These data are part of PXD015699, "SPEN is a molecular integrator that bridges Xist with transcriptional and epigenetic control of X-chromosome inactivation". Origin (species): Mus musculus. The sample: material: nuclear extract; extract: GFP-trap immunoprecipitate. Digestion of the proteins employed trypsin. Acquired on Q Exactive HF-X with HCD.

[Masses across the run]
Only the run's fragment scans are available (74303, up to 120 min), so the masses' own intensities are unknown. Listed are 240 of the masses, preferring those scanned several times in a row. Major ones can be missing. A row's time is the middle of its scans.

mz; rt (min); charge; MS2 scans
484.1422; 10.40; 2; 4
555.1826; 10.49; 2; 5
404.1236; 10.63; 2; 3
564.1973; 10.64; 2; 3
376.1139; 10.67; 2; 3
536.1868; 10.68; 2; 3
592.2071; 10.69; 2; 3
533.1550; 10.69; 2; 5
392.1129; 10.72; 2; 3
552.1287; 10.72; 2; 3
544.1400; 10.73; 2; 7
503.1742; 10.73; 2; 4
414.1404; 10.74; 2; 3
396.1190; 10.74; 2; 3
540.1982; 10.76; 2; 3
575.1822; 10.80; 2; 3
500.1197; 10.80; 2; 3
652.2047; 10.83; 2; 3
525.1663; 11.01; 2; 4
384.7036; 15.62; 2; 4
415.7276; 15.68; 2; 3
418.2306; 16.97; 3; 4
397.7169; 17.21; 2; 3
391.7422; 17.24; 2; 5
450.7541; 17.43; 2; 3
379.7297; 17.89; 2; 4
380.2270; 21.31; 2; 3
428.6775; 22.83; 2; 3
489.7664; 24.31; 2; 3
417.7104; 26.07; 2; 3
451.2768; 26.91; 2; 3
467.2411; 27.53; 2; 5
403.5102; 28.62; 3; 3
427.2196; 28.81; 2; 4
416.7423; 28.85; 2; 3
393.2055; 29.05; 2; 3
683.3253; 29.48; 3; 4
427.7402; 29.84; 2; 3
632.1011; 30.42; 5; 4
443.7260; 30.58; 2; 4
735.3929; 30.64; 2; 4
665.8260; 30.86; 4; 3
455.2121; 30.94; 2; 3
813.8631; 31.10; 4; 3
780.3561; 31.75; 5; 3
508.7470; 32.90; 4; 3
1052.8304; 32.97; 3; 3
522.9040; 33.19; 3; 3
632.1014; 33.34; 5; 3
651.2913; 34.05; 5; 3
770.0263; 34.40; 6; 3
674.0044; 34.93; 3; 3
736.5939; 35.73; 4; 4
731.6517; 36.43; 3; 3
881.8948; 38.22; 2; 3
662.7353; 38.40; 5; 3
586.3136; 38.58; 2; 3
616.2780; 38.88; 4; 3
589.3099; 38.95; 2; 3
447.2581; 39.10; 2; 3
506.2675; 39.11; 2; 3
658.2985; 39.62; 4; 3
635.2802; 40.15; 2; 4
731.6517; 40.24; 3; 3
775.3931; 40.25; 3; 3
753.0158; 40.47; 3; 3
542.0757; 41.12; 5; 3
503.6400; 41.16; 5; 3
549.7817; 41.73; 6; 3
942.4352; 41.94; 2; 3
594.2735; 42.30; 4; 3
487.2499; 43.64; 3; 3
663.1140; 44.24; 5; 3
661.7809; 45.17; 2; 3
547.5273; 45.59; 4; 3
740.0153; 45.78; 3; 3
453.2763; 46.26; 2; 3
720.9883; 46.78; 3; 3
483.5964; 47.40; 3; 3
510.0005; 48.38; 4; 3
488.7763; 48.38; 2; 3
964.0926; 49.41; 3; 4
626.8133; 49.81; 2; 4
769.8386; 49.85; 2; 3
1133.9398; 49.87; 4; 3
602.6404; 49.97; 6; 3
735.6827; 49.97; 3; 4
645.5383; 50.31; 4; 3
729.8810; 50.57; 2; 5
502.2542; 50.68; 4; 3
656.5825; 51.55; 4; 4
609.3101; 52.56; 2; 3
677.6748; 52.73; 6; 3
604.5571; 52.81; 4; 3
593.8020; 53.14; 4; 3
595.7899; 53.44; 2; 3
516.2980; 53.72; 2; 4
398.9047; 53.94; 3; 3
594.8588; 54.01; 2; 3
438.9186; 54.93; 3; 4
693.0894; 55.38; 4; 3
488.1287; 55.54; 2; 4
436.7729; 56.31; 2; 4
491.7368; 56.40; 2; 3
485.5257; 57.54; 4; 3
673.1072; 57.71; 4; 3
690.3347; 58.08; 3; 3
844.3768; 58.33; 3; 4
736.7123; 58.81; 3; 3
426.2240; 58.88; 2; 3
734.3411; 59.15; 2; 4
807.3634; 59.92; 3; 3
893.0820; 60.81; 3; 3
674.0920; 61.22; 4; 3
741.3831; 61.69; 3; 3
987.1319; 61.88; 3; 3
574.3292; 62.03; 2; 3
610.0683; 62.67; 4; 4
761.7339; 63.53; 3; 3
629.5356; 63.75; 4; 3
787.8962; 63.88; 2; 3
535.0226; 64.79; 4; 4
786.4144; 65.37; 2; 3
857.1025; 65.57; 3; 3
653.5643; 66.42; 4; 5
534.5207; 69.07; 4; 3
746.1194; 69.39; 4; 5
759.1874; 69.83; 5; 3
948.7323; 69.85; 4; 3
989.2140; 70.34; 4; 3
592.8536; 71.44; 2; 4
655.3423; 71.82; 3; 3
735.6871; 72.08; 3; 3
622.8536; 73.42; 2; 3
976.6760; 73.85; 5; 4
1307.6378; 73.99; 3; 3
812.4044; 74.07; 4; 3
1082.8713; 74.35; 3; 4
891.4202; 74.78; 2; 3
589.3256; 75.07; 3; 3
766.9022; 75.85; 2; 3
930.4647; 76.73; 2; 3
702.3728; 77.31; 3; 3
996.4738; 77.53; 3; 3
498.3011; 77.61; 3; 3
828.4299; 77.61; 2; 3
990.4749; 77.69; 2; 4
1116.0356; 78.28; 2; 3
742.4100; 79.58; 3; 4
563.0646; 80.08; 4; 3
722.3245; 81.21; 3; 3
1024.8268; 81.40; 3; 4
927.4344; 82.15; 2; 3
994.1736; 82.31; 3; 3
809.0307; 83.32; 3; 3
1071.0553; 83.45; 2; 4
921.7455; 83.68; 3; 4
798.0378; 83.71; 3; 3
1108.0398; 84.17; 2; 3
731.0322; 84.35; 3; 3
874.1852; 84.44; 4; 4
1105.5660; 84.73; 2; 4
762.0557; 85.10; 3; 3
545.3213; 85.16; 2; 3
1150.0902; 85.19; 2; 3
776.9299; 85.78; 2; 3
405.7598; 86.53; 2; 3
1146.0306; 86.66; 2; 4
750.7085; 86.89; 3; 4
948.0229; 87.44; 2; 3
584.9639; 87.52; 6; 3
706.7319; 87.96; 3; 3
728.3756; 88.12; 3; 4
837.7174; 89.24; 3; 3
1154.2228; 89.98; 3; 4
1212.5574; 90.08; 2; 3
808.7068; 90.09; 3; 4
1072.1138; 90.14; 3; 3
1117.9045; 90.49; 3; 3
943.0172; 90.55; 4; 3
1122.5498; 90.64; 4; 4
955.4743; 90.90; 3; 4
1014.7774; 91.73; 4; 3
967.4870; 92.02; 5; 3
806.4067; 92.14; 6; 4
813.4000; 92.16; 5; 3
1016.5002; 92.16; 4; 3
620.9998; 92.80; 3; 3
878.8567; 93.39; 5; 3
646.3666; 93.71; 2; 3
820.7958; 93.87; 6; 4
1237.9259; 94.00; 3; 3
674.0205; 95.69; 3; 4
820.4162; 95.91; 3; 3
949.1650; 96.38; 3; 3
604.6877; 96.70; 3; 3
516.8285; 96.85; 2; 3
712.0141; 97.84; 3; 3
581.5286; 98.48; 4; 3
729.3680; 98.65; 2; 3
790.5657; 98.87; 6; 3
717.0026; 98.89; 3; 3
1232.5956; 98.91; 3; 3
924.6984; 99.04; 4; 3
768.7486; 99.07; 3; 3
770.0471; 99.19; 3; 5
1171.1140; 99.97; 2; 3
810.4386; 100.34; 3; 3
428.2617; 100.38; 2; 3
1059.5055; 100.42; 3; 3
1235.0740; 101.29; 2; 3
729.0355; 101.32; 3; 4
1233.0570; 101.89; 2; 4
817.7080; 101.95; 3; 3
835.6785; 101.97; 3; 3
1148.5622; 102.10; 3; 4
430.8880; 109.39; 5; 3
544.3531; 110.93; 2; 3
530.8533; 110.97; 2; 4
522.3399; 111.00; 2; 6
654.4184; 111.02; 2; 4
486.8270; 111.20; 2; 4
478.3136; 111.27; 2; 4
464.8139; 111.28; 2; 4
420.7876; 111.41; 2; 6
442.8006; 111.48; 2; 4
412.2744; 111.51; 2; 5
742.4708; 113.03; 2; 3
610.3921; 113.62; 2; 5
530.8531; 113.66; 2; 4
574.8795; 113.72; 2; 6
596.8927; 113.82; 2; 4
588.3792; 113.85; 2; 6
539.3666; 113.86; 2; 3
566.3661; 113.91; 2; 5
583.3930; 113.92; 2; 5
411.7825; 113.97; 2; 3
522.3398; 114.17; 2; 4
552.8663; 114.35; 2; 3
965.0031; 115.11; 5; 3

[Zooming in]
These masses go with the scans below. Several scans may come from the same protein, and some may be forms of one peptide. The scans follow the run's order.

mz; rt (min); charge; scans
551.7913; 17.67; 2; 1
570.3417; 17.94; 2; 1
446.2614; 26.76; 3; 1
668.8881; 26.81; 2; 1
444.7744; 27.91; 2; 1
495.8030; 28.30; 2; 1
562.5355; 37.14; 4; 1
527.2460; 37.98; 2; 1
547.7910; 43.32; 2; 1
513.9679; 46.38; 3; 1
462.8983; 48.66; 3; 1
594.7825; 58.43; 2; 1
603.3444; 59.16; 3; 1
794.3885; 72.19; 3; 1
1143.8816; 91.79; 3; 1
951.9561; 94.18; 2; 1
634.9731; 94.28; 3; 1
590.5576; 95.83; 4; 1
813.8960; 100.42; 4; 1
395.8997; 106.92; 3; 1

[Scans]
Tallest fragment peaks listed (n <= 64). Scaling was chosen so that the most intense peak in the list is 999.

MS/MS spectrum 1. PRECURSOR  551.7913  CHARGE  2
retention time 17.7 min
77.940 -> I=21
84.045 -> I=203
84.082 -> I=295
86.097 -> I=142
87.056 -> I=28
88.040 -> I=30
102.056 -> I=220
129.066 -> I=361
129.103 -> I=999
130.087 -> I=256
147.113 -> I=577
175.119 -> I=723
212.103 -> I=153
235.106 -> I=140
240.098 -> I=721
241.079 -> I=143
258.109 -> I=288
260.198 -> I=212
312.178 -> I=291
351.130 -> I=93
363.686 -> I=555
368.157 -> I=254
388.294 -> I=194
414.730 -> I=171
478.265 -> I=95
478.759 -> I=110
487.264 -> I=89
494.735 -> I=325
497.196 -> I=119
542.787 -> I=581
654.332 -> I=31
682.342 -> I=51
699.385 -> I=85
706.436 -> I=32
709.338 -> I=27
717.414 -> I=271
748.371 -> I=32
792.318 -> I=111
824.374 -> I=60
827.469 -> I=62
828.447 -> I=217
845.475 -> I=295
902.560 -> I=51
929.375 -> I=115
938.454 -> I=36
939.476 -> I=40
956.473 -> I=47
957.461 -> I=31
Peaks accounted for: 129.103 is y1-18, 240.098 is b2-18, 542.787 is prec-18^2+, 147.113 is y1, 845.475 is y7, 84.082 is imm K-17, 258.109 is b2, 717.414 is y6, 130.087 is y1-17, 368.157 is b3-18, 102.056 is a1, 828.447 is y7-17, 260.198 is y2, 84.045 is imm E-18, 388.294 is y3, 414.730 is y7-17^2+, 241.079 is b2-17, 86.097 is imm L/I, 497.196 is b4-18, 478.759 is y8-17^2+, 478.265 is y8-18^2+, 487.264 is y8^2+, 827.469 is y7-18, 956.473 is b8, 938.454 is b8-18
Call: EQQEAEKLK
Probability correct: 99%
Protein: Tripartite motif-containing protein 6 (Trim6, Q8BGE7)

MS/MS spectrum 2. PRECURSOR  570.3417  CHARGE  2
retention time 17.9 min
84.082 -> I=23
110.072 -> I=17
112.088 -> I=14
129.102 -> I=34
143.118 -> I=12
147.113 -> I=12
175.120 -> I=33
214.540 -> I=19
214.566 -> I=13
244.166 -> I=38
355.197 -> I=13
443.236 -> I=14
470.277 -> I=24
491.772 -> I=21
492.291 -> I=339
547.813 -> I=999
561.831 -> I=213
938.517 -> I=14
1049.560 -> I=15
Peaks accounted for: none
Call: none found

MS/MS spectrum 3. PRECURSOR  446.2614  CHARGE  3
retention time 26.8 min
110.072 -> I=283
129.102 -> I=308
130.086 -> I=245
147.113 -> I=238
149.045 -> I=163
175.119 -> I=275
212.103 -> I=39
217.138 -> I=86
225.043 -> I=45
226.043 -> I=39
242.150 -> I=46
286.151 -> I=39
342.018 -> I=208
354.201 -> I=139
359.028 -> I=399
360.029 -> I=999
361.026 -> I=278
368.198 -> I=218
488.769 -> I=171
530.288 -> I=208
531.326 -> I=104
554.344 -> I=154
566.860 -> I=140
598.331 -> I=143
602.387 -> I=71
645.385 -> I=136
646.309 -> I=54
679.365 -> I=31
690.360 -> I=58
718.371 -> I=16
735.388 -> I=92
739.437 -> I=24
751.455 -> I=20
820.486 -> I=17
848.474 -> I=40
Peaks accounted for: 129.102 is y1-18, 110.072 is imm H, 130.086 is y1-17, 147.113 is y1, 368.198 is b6^2+, 530.288 is b9-18^2+, 488.769 is b8^2+, 598.331 is b5, 735.388 is b6, 602.387 is y5, 848.474 is b7, 286.151 is b2
Call: RELQAHIQTLK
Probability correct: 99%
Protein: OTU domain-containing protein 6A (Otud6a, Q6IE21)

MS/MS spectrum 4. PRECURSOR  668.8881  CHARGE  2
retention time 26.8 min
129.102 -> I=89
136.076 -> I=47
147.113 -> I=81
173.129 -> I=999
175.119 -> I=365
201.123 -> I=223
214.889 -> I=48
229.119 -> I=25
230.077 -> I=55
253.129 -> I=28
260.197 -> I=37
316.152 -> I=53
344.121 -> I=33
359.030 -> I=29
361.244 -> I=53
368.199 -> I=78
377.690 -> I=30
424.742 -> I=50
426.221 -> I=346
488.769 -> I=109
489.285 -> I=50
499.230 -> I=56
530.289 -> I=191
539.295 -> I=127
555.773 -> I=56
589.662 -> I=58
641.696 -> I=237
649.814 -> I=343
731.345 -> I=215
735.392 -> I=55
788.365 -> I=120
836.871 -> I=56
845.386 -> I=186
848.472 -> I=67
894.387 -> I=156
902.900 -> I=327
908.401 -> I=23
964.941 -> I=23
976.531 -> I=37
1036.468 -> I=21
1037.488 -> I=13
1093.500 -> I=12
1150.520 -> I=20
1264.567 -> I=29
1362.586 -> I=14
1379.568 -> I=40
The same neutral mass as scan 3, at another charge and at about the same time. The peaks in common include scan 3's b6, b6^2+, b7, b8^2+ and y1.
Peaks accounted for: 530.289 is b9-18^2+, 539.295 is b9^2+, 488.769 is b8^2+, 129.102 is y1-18, 147.113 is y1, 368.199 is b6^2+, 848.472 is b7, 735.392 is b6, 361.244 is y3, 424.742 is b7^2+, 260.197 is y2, 976.531 is b8
Call: RELQAHIQTLK
Probability correct: 99%
Protein: OTU domain-containing protein 6A (Otud6a, Q6IE21)

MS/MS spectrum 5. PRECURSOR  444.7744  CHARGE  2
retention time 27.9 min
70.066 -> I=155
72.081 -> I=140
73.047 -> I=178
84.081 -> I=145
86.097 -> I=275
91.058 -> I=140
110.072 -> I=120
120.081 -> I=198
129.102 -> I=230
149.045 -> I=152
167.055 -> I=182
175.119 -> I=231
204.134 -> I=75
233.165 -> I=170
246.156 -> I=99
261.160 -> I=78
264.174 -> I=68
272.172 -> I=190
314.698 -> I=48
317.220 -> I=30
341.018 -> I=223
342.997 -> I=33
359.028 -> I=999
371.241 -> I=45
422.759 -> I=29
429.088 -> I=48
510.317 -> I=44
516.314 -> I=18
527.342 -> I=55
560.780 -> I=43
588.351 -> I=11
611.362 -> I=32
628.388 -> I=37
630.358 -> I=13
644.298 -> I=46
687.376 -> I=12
Peaks accounted for: 86.097 is imm L/I, 175.119 is y1, 120.081 is imm F, 233.165 is a2, 70.066 is imm P, 72.081 is imm V, 261.160 is b2, 264.174 is y4^2+, 527.342 is y4, 314.698 is y5^2+, 371.241 is y6^2+, 510.317 is y4-17, 628.388 is y5, 611.362 is y5-17
Call: FLTPVRR
Probability correct: 45%

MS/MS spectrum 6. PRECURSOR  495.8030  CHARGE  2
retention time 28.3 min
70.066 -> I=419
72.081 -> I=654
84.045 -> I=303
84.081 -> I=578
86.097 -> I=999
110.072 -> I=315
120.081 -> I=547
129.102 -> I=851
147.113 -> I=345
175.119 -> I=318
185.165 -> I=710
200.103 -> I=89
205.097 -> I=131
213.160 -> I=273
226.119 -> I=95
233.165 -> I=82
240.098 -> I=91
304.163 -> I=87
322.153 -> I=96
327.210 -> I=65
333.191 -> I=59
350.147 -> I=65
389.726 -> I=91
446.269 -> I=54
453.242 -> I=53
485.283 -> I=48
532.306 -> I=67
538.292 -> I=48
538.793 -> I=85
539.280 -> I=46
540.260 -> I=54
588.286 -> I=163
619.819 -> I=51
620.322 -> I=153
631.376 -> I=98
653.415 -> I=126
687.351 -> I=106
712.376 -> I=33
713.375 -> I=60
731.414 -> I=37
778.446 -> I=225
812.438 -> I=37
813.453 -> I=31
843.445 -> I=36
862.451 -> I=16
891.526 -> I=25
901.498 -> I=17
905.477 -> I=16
Peaks accounted for: 86.097 is imm L/I, 129.102 is y1-18, 185.165 is a2, 72.081 is imm V, 84.081 is imm K-17, 120.081 is imm F, 147.113 is y1, 84.045 is imm E-18, 213.160 is b2, 778.446 is y6, 631.376 is y5, 389.726 is y6^2+, 532.306 is y4, 446.269 is y7^2+, 891.526 is y7
Call: VLFVEQKK
Probability correct: 99%
Protein: Large ribosomal subunit protein bL33m (Mrpl33, Q9CQP0)
Likely also present: FGVVANNNR [z=2] - 175.119 is y1, 205.097 is b2, 304.163 is b3, 588.286 is y5, 687.351 is y6, 843.445 is y8

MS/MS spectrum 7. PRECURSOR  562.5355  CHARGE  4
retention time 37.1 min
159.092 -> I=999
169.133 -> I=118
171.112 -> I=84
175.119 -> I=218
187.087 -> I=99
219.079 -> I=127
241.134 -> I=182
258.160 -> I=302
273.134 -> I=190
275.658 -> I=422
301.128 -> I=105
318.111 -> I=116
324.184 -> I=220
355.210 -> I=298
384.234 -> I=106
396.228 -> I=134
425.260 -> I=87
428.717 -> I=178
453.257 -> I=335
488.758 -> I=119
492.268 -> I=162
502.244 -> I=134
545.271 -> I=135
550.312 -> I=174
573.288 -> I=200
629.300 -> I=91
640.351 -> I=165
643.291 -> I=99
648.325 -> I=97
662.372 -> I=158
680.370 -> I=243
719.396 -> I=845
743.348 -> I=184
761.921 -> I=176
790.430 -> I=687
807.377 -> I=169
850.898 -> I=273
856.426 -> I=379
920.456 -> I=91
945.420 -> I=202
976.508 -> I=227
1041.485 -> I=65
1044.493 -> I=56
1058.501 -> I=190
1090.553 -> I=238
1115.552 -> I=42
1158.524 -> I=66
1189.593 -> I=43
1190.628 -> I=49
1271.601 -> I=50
Peaks accounted for: 159.092 is imm W, 719.396 is y7, 790.430 is y8, 856.426 is b7, 355.210 is y3, 1090.553 is y10, 976.508 is y9, 1058.501 is b9, 273.134 is int(NW-28), 428.717 is b7^2+, 640.351 is b5, 492.268 is y4, 662.372 is y6, 488.758 is y9^2+, 318.111 is int(DMA), 384.234 is b3, 301.128 is int(NW), 171.112 is int(AV), 1041.485 is b9-17
Call: LNRQQTDMAVNWAGGLHHAK
Probability correct: 99%
Protein: Histone deacetylase 2 (Hdac2, P70288)

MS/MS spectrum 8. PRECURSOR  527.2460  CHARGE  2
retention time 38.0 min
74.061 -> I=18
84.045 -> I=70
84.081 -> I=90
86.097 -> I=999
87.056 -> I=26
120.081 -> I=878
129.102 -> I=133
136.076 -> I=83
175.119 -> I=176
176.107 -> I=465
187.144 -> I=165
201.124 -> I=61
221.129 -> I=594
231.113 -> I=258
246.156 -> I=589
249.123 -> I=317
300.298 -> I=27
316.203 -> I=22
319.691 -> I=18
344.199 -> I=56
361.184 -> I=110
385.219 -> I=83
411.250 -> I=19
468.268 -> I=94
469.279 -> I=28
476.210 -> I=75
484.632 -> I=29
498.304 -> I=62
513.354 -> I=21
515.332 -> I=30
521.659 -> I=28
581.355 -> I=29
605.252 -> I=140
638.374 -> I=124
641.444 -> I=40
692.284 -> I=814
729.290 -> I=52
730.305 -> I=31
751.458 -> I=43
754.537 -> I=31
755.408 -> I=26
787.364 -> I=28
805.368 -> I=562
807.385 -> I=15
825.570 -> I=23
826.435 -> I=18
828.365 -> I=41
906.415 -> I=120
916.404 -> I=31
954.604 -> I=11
Peaks accounted for: 86.097 is imm L/I, 120.081 is imm F, 221.129 is a2, 805.368 is y7, 249.123 is b2, 231.113 is b2-18, 175.119 is y1, 906.415 is y8, 361.184 is y3, 84.045 is imm E-18, 787.364 is y7-18, 74.061 is imm T
Call: FTSDLEEGR
Probability correct: 95%
Protein: Signal-induced proliferation-associated 1-like protein 2 (Sipa1l2, Q80TE4)
Likely also present: RLDIQEALKRPIK [z=3] - 385.219 is b3, 498.304 is b4, 513.354 is y4, 641.444 is y5, 755.408 is b6, 825.570 is y7, 954.604 is y8

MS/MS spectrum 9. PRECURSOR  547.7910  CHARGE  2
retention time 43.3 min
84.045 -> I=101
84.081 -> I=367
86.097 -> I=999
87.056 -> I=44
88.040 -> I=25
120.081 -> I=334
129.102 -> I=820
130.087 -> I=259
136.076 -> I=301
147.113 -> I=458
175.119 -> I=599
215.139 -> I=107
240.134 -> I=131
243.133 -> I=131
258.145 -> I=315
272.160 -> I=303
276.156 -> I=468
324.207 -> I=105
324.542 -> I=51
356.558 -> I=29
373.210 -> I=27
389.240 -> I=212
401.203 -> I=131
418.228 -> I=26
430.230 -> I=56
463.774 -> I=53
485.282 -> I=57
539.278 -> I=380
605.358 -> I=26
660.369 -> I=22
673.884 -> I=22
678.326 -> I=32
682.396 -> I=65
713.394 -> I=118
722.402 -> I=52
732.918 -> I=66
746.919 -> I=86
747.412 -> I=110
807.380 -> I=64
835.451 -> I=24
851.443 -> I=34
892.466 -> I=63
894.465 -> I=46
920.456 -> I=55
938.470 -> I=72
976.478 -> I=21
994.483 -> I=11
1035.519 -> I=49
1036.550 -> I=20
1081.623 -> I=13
Peaks accounted for: 86.097 is imm L/I, 175.119 is y1, 539.278 is prec-17^2+, 120.081 is imm F, 84.045 is imm E-18, 938.470 is y7, 807.380 is b6, 892.466 is a7, 920.456 is b7, 722.402 is y5, 851.443 is y6
Call: RSEFWTLR
Probability correct: 95%
Protein: Tripartite motif-containing protein 6 (Trim6, Q8BGE7)

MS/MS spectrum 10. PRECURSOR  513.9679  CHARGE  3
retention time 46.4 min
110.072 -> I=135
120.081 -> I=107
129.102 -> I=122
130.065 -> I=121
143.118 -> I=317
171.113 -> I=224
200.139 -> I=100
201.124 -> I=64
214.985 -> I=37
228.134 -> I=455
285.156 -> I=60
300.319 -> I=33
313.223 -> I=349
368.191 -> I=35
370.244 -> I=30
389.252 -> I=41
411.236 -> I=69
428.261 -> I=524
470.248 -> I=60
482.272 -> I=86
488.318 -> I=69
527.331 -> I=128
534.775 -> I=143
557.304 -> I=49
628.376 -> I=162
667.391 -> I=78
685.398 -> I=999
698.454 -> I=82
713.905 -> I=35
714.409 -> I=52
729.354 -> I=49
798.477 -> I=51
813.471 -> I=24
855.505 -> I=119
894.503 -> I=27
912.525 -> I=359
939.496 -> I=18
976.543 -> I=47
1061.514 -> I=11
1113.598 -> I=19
Peaks accounted for: 110.072 is imm H, 129.102 is y1-18, 698.454 is y6, 488.318 is y4, 201.124 is b2, 470.248 is b8^2+, 714.409 is y12^2+ 13C, 557.304 is y9^2+, 976.543 is y8, 389.252 is y3, 713.905 is y12^2+, 813.471 is y7, 1113.598 is y9, 939.496 is b8
Call: LSLLHYDPIVNKK
Probability correct: 90%
Protein: Large ribosomal subunit protein bL33m (Mrpl33, Q9CQP0)

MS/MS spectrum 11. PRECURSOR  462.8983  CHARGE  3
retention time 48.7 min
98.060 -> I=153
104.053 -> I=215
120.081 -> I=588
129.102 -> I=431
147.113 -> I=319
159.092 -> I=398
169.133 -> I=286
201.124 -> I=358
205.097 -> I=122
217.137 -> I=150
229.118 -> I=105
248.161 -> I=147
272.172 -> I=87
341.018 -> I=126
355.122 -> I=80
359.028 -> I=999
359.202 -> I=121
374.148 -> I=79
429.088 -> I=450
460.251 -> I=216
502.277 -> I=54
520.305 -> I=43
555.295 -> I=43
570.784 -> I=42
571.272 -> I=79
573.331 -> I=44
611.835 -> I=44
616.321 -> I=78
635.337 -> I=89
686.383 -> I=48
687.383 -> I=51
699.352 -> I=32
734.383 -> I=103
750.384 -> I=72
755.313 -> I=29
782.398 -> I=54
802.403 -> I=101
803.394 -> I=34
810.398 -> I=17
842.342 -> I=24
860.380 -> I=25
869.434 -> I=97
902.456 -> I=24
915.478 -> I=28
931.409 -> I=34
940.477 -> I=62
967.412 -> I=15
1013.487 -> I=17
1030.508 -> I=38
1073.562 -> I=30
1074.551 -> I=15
Peaks accounted for: 120.081 is imm F, 129.102 is y1-18, 159.092 is imm W, 201.124 is a2, 147.113 is y1, 229.118 is b2, 802.403 is y6, 571.272 is y9-17^2+, 616.321 is y5, 502.277 is y4, 570.784 is y9-18^2+, 1030.508 is y8, 915.478 is y7, 1013.487 is y8-17
Call: VEQDLWNHAFK
Probability correct: 99%
Protein: Nonsense-mediated mRNA decay factor SMG7 (Smg7, Q5RJH6)
Likely also present: LMGFASFDSTKGK [z=3] - 520.305 is y5, 635.337 is y6, 869.434 is y8, 940.477 is y9

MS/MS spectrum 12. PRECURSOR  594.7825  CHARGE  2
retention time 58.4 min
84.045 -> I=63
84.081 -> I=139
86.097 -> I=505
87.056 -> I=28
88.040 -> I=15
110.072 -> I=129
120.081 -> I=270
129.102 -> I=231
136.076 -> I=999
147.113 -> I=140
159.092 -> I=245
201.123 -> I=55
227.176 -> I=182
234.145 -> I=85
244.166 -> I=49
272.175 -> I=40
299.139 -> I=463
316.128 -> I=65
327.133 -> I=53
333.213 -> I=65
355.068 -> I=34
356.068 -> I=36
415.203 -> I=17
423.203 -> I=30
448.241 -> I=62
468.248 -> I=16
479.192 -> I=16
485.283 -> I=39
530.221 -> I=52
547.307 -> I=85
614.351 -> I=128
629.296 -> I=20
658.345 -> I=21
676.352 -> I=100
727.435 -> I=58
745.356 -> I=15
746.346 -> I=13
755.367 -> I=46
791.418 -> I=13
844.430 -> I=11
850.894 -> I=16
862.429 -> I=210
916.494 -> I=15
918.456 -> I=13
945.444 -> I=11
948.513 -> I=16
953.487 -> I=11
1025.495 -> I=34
Peaks accounted for: 136.076 is imm Y, 299.139 is a2, 159.092 is imm W, 129.102 is y1-18, 862.429 is y7, 147.113 is y1, 84.081 is imm K-17, 676.352 is y6, 547.307 is y5, 234.145 is y2, 316.128 is int(WE), 333.213 is y3, 84.045 is imm E-18, 448.241 is y4, 327.133 is b2, 530.221 is int(WEVD), 1025.495 is y8, 423.203 is y7-17^2+, 658.345 is y6-18, 479.192 is int(YWE), 88.040 is imm D
Call: YYWEVDVSK
Probability correct: 99%
Protein: Tripartite motif-containing protein 6 (Trim6, Q8BGE7)

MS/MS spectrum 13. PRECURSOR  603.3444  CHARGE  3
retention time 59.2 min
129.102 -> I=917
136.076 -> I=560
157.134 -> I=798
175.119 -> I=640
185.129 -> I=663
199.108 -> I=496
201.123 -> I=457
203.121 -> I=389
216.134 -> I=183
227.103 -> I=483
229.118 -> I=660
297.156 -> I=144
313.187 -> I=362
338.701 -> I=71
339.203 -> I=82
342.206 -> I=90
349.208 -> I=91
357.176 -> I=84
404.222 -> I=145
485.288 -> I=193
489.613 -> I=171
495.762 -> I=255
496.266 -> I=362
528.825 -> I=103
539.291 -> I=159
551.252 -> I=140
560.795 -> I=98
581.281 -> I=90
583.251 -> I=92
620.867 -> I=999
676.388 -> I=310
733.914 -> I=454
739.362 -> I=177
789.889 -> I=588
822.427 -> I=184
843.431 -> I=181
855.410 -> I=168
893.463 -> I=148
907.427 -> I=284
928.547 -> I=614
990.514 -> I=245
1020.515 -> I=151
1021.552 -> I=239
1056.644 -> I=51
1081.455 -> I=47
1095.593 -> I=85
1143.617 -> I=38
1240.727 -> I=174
Peaks accounted for: 620.867 is y11^2+, 129.102 is y1-18, 229.118 is b2, 928.547 is y8, 201.123 is a2, 733.914 is y13^2+, 313.187 is int(PSK), 676.388 is y12-18^2+, 1240.727 is y11, 489.613 is y13^3+, 528.825 is y9^2+, 349.208 is y3, 342.206 is b3, 339.203 is int(PLQ), 1056.644 is y9
Call: LDLPEPSKPLQQLTTK
Probability correct: 90%
Protein: Glutamine and serine-rich protein 1 (Qser1, A0A338P6K9)

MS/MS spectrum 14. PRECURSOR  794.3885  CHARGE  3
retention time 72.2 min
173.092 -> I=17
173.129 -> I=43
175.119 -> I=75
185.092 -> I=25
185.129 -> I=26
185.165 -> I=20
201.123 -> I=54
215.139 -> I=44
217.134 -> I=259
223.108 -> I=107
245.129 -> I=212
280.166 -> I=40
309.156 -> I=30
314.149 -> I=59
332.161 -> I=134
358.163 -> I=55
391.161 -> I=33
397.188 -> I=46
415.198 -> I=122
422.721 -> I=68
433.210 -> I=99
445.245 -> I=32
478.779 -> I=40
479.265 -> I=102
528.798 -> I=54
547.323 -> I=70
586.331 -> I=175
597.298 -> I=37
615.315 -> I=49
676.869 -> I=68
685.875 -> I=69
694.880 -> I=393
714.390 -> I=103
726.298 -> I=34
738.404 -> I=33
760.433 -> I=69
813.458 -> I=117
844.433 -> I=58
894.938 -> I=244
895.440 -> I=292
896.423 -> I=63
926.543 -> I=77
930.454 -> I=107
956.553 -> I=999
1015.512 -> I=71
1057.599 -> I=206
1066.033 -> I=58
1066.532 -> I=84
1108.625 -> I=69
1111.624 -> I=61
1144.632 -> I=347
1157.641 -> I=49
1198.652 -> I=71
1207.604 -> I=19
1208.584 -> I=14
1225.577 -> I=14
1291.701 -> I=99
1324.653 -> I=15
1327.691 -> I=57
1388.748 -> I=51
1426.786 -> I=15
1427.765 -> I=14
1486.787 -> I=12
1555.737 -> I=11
Peaks accounted for: 895.440 is y14^2+ 13C, 894.938 is y14^2+, 930.454 is y15^2+, 223.108 is a2, 1066.532 is y18^2+ 13C, 175.119 is y1, 1015.512 is y17^2+, 1066.033 is y18^2+, 280.166 is y4^2+, 391.161 is b4-18, 1207.604 is y9
Call: SYTGLAPGYTYQFPEFRVER
Probability correct: 90%
Protein: RNA-binding protein Musashi homolog 1 (Msi1, Q61474)

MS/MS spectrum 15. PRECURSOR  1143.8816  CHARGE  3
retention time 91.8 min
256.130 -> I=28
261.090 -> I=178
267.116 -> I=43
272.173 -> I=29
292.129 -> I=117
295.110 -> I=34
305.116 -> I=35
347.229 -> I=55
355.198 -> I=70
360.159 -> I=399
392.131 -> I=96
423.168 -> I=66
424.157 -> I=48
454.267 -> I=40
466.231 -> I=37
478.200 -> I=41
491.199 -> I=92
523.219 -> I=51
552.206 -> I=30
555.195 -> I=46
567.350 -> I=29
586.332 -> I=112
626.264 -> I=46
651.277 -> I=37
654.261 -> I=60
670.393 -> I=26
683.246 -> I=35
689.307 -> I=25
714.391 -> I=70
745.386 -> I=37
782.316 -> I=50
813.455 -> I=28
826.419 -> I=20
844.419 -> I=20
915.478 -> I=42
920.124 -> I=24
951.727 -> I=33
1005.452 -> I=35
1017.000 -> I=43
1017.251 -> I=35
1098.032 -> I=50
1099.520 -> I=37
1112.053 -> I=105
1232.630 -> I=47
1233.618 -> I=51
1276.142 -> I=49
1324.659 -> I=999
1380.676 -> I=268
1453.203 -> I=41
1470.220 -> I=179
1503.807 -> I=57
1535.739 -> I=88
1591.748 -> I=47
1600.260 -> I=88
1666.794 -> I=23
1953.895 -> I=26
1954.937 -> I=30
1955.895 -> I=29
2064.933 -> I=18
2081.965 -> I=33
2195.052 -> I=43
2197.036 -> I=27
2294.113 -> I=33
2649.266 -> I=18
Peaks accounted for: 1324.659 is y26^2+, 360.159 is b3, 1470.220 is y28^2+, 261.090 is int(ME), 292.129 is int(YQ), 392.131 is int(MEM), 491.199 is b4, 1600.260 is y30^2+, 1535.739 is y29^2+, 423.168 is int(MYQ), 654.261 is b5, 347.229 is y3, 1233.618 is y24^2+, 782.316 is b6, 1591.748 is y30-17^2+, 555.195 is int(MEMY), 626.264 is a5, 267.116 is int(MY-28), 295.110 is int(MY), 1955.895 is y19, 2197.036 is y21
Call: VMEMYQP(+15.99)S(-18.01)AVVLQCGADSLSGDRLGCFNLTVK
Probability correct: 40%
Protein: Histone deacetylase 2 (Hdac2, P70288), if the peptide is right

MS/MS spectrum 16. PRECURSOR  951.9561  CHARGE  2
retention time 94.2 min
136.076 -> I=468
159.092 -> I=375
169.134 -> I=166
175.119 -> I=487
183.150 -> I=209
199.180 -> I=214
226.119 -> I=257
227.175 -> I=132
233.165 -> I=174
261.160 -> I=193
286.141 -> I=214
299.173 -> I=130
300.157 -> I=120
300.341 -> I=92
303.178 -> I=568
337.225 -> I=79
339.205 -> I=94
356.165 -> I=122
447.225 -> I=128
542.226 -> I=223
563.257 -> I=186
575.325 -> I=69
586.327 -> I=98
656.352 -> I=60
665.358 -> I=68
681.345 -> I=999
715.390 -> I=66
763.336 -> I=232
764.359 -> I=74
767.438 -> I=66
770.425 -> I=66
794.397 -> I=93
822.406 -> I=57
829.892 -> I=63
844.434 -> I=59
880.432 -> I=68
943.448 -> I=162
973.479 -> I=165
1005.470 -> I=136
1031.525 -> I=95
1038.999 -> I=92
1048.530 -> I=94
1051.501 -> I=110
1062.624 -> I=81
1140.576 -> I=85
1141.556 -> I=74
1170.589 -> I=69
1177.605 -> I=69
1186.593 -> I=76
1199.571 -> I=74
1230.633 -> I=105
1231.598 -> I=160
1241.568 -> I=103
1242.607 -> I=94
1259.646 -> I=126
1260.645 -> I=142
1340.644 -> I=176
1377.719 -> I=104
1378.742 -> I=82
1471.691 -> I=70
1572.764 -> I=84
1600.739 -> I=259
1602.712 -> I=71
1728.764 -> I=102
Peaks accounted for: 681.345 is y11^2+, 303.178 is y2, 175.119 is y1, 1600.739 is b14, 763.336 is y6, 542.226 is b5, 563.257 is y4, 1340.644 is b12, 943.448 is prec-17^2+, 1231.598 is y10-17, 1005.470 is y8, 356.165 is b3, 300.157 is int(LAD), 1728.764 is b15, 1140.576 is b10, 1471.691 is b13, 880.432 is b8-18, 822.406 is y14-17^2+
Call: (-17.03)-QMLADISRLEAEMEQR
Probability correct: 99%
Protein: OTU domain-containing protein 6A (Otud6a, Q6IE21)

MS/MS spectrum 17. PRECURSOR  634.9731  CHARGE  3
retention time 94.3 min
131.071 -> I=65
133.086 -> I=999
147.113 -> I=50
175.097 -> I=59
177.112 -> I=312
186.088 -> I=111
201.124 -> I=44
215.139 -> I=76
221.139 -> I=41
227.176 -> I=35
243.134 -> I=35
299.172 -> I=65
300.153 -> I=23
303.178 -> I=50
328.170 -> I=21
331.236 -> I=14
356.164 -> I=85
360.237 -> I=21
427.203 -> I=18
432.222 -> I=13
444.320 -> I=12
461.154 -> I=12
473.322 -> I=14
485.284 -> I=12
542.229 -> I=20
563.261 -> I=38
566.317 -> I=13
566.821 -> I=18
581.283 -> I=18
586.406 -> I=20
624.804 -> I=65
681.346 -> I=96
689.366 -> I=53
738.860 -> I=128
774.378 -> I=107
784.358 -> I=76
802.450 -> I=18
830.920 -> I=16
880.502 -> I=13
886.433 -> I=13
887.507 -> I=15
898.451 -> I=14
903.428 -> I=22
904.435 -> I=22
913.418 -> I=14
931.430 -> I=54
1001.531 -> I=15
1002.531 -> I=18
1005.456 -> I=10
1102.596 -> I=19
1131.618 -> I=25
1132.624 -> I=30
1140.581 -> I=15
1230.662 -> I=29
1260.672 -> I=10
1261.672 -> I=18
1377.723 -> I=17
The same neutral mass as scan 16, at another charge and at about the same time. Recurring here: scan 16's b3, b5, b10, y2, y4 and y11^2+.
Peaks accounted for: 738.860 is y12^2+, 774.378 is y13^2+, 681.346 is y11^2+, 356.164 is b3, 624.804 is y10^2+, 303.178 is y2, 563.261 is y4, 328.170 is a3, 542.229 is b5, 581.283 is y9^2+, 427.203 is b4, 830.920 is y14^2+, 1140.581 is b10, 898.451 is b8, 432.222 is y3
Call: (-17.03)-QMLADISRLEAEMEQR
Probability correct: 99%
Protein: OTU domain-containing protein 6A (Otud6a, Q6IE21)

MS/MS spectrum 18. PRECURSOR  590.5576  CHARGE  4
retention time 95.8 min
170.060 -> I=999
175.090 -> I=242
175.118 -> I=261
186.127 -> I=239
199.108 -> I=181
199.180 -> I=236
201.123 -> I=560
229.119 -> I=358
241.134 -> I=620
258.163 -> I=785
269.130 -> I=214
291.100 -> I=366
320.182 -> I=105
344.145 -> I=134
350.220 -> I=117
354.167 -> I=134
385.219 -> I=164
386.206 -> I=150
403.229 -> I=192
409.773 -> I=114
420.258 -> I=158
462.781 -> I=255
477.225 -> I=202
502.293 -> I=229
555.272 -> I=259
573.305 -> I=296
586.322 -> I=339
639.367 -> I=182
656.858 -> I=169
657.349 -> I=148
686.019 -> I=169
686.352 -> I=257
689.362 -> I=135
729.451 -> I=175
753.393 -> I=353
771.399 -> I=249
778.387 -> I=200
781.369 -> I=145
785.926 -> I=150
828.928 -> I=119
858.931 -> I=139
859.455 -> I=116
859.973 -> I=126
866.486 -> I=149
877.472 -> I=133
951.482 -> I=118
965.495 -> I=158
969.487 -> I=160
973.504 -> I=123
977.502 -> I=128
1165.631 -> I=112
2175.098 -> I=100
Peaks accounted for: 258.163 is a2, 753.393 is y6, 502.293 is y4, 403.229 is y3, 639.367 is y5, 656.858 is y11^2+, 385.219 is y3-18, 386.206 is y3-17, 866.486 is y7, 344.145 is int(VED), 1165.631 is y10, 320.182 is y5^2+
Call: WVEDLFEKFGELLNHVQQK
Probability correct: 90%
Protein: Glutamine and serine-rich protein 1 (Qser1, A0A338P6K9)

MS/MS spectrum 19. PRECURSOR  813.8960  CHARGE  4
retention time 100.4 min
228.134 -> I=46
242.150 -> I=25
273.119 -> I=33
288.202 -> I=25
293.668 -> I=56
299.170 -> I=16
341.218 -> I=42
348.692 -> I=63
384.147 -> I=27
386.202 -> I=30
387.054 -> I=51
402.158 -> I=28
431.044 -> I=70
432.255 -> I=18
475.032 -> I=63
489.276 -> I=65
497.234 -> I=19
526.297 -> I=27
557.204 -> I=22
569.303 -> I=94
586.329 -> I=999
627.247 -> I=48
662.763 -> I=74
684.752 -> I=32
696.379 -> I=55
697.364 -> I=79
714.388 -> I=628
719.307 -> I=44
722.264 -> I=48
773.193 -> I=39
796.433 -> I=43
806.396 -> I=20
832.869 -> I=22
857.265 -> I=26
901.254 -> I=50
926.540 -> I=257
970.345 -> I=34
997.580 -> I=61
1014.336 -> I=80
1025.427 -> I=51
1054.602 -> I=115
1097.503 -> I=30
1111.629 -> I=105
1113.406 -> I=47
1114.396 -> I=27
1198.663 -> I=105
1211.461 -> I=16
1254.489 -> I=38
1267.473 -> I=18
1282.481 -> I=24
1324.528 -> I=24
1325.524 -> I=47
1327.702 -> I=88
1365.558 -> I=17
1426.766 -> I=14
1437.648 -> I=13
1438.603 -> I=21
Peaks accounted for: none
Call: unassigned

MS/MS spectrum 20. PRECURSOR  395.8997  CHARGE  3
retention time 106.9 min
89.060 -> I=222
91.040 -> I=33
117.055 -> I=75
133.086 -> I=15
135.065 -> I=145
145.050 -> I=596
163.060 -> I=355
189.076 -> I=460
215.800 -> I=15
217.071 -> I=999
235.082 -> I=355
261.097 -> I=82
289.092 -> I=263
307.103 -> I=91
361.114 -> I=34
Peaks accounted for: none
Call: unknown

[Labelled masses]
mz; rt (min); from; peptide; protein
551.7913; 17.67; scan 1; EQQEAEKLK; Trim6
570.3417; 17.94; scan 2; not assigned; -
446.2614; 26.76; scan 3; RELQAHIQTLK; Otud6a
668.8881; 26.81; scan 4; RELQAHIQTLK; Otud6a
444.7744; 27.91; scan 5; FLTPVRR (only a guess); -
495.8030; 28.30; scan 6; VLFVEQKK; Mrpl33
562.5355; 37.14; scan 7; LNRQQTDMAVNWAGGLHHAK; Hdac2
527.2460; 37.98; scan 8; FTSDLEEGR; Sipa1l2
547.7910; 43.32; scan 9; RSEFWTLR; Trim6
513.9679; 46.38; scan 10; LSLLHYDPIVNKK; Mrpl33
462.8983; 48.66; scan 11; VEQDLWNHAFK; Smg7
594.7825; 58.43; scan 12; YYWEVDVSK; Trim6
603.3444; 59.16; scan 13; LDLPEPSKPLQQLTTK; Qser1
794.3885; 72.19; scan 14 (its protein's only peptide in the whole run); SYTGLAPGYTYQFPEFRVER; Msi1 (rests on one peptide)
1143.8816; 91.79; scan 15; VMEMYQP(+15.99)S(-18.01)AVVLQCGADSLSGDRLGCFNLTVK (only a guess); Hdac2, if the peptide is right
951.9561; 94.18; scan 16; (-17.03)-QMLADISRLEAEMEQR; Otud6a
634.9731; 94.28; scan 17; (-17.03)-QMLADISRLEAEMEQR; Otud6a
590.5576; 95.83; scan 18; WVEDLFEKFGELLNHVQQK; Qser1
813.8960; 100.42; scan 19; not assigned; -
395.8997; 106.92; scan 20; not assigned; -

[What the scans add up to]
- Scans 1, 9 and 12: 3 peptides of Tripartite motif-containing protein 6 (Trim6, Q8BGE7). These scans cover residues 154-162, 258-265 and 355-363 of its 488 residues.
- Scans 3, 4, 16 and 17: 2 peptides of OTU domain-containing protein 6A (Otud6a, Q6IE21). These scans cover residues 20-30 and 43-58 of its 290 residues.
- Scans 6 and 10: 2 peptides of Large ribosomal subunit protein bL33m (Mrpl33, Q9CQP0). These scans cover residues 41-61 of its 65 residues.
- Scans 13 and 18: 2 peptides of Glutamine and serine-rich protein 1 (Qser1, A0A338P6K9). These scans cover residues 851-866 and 1768-1786 of its 1788 residues.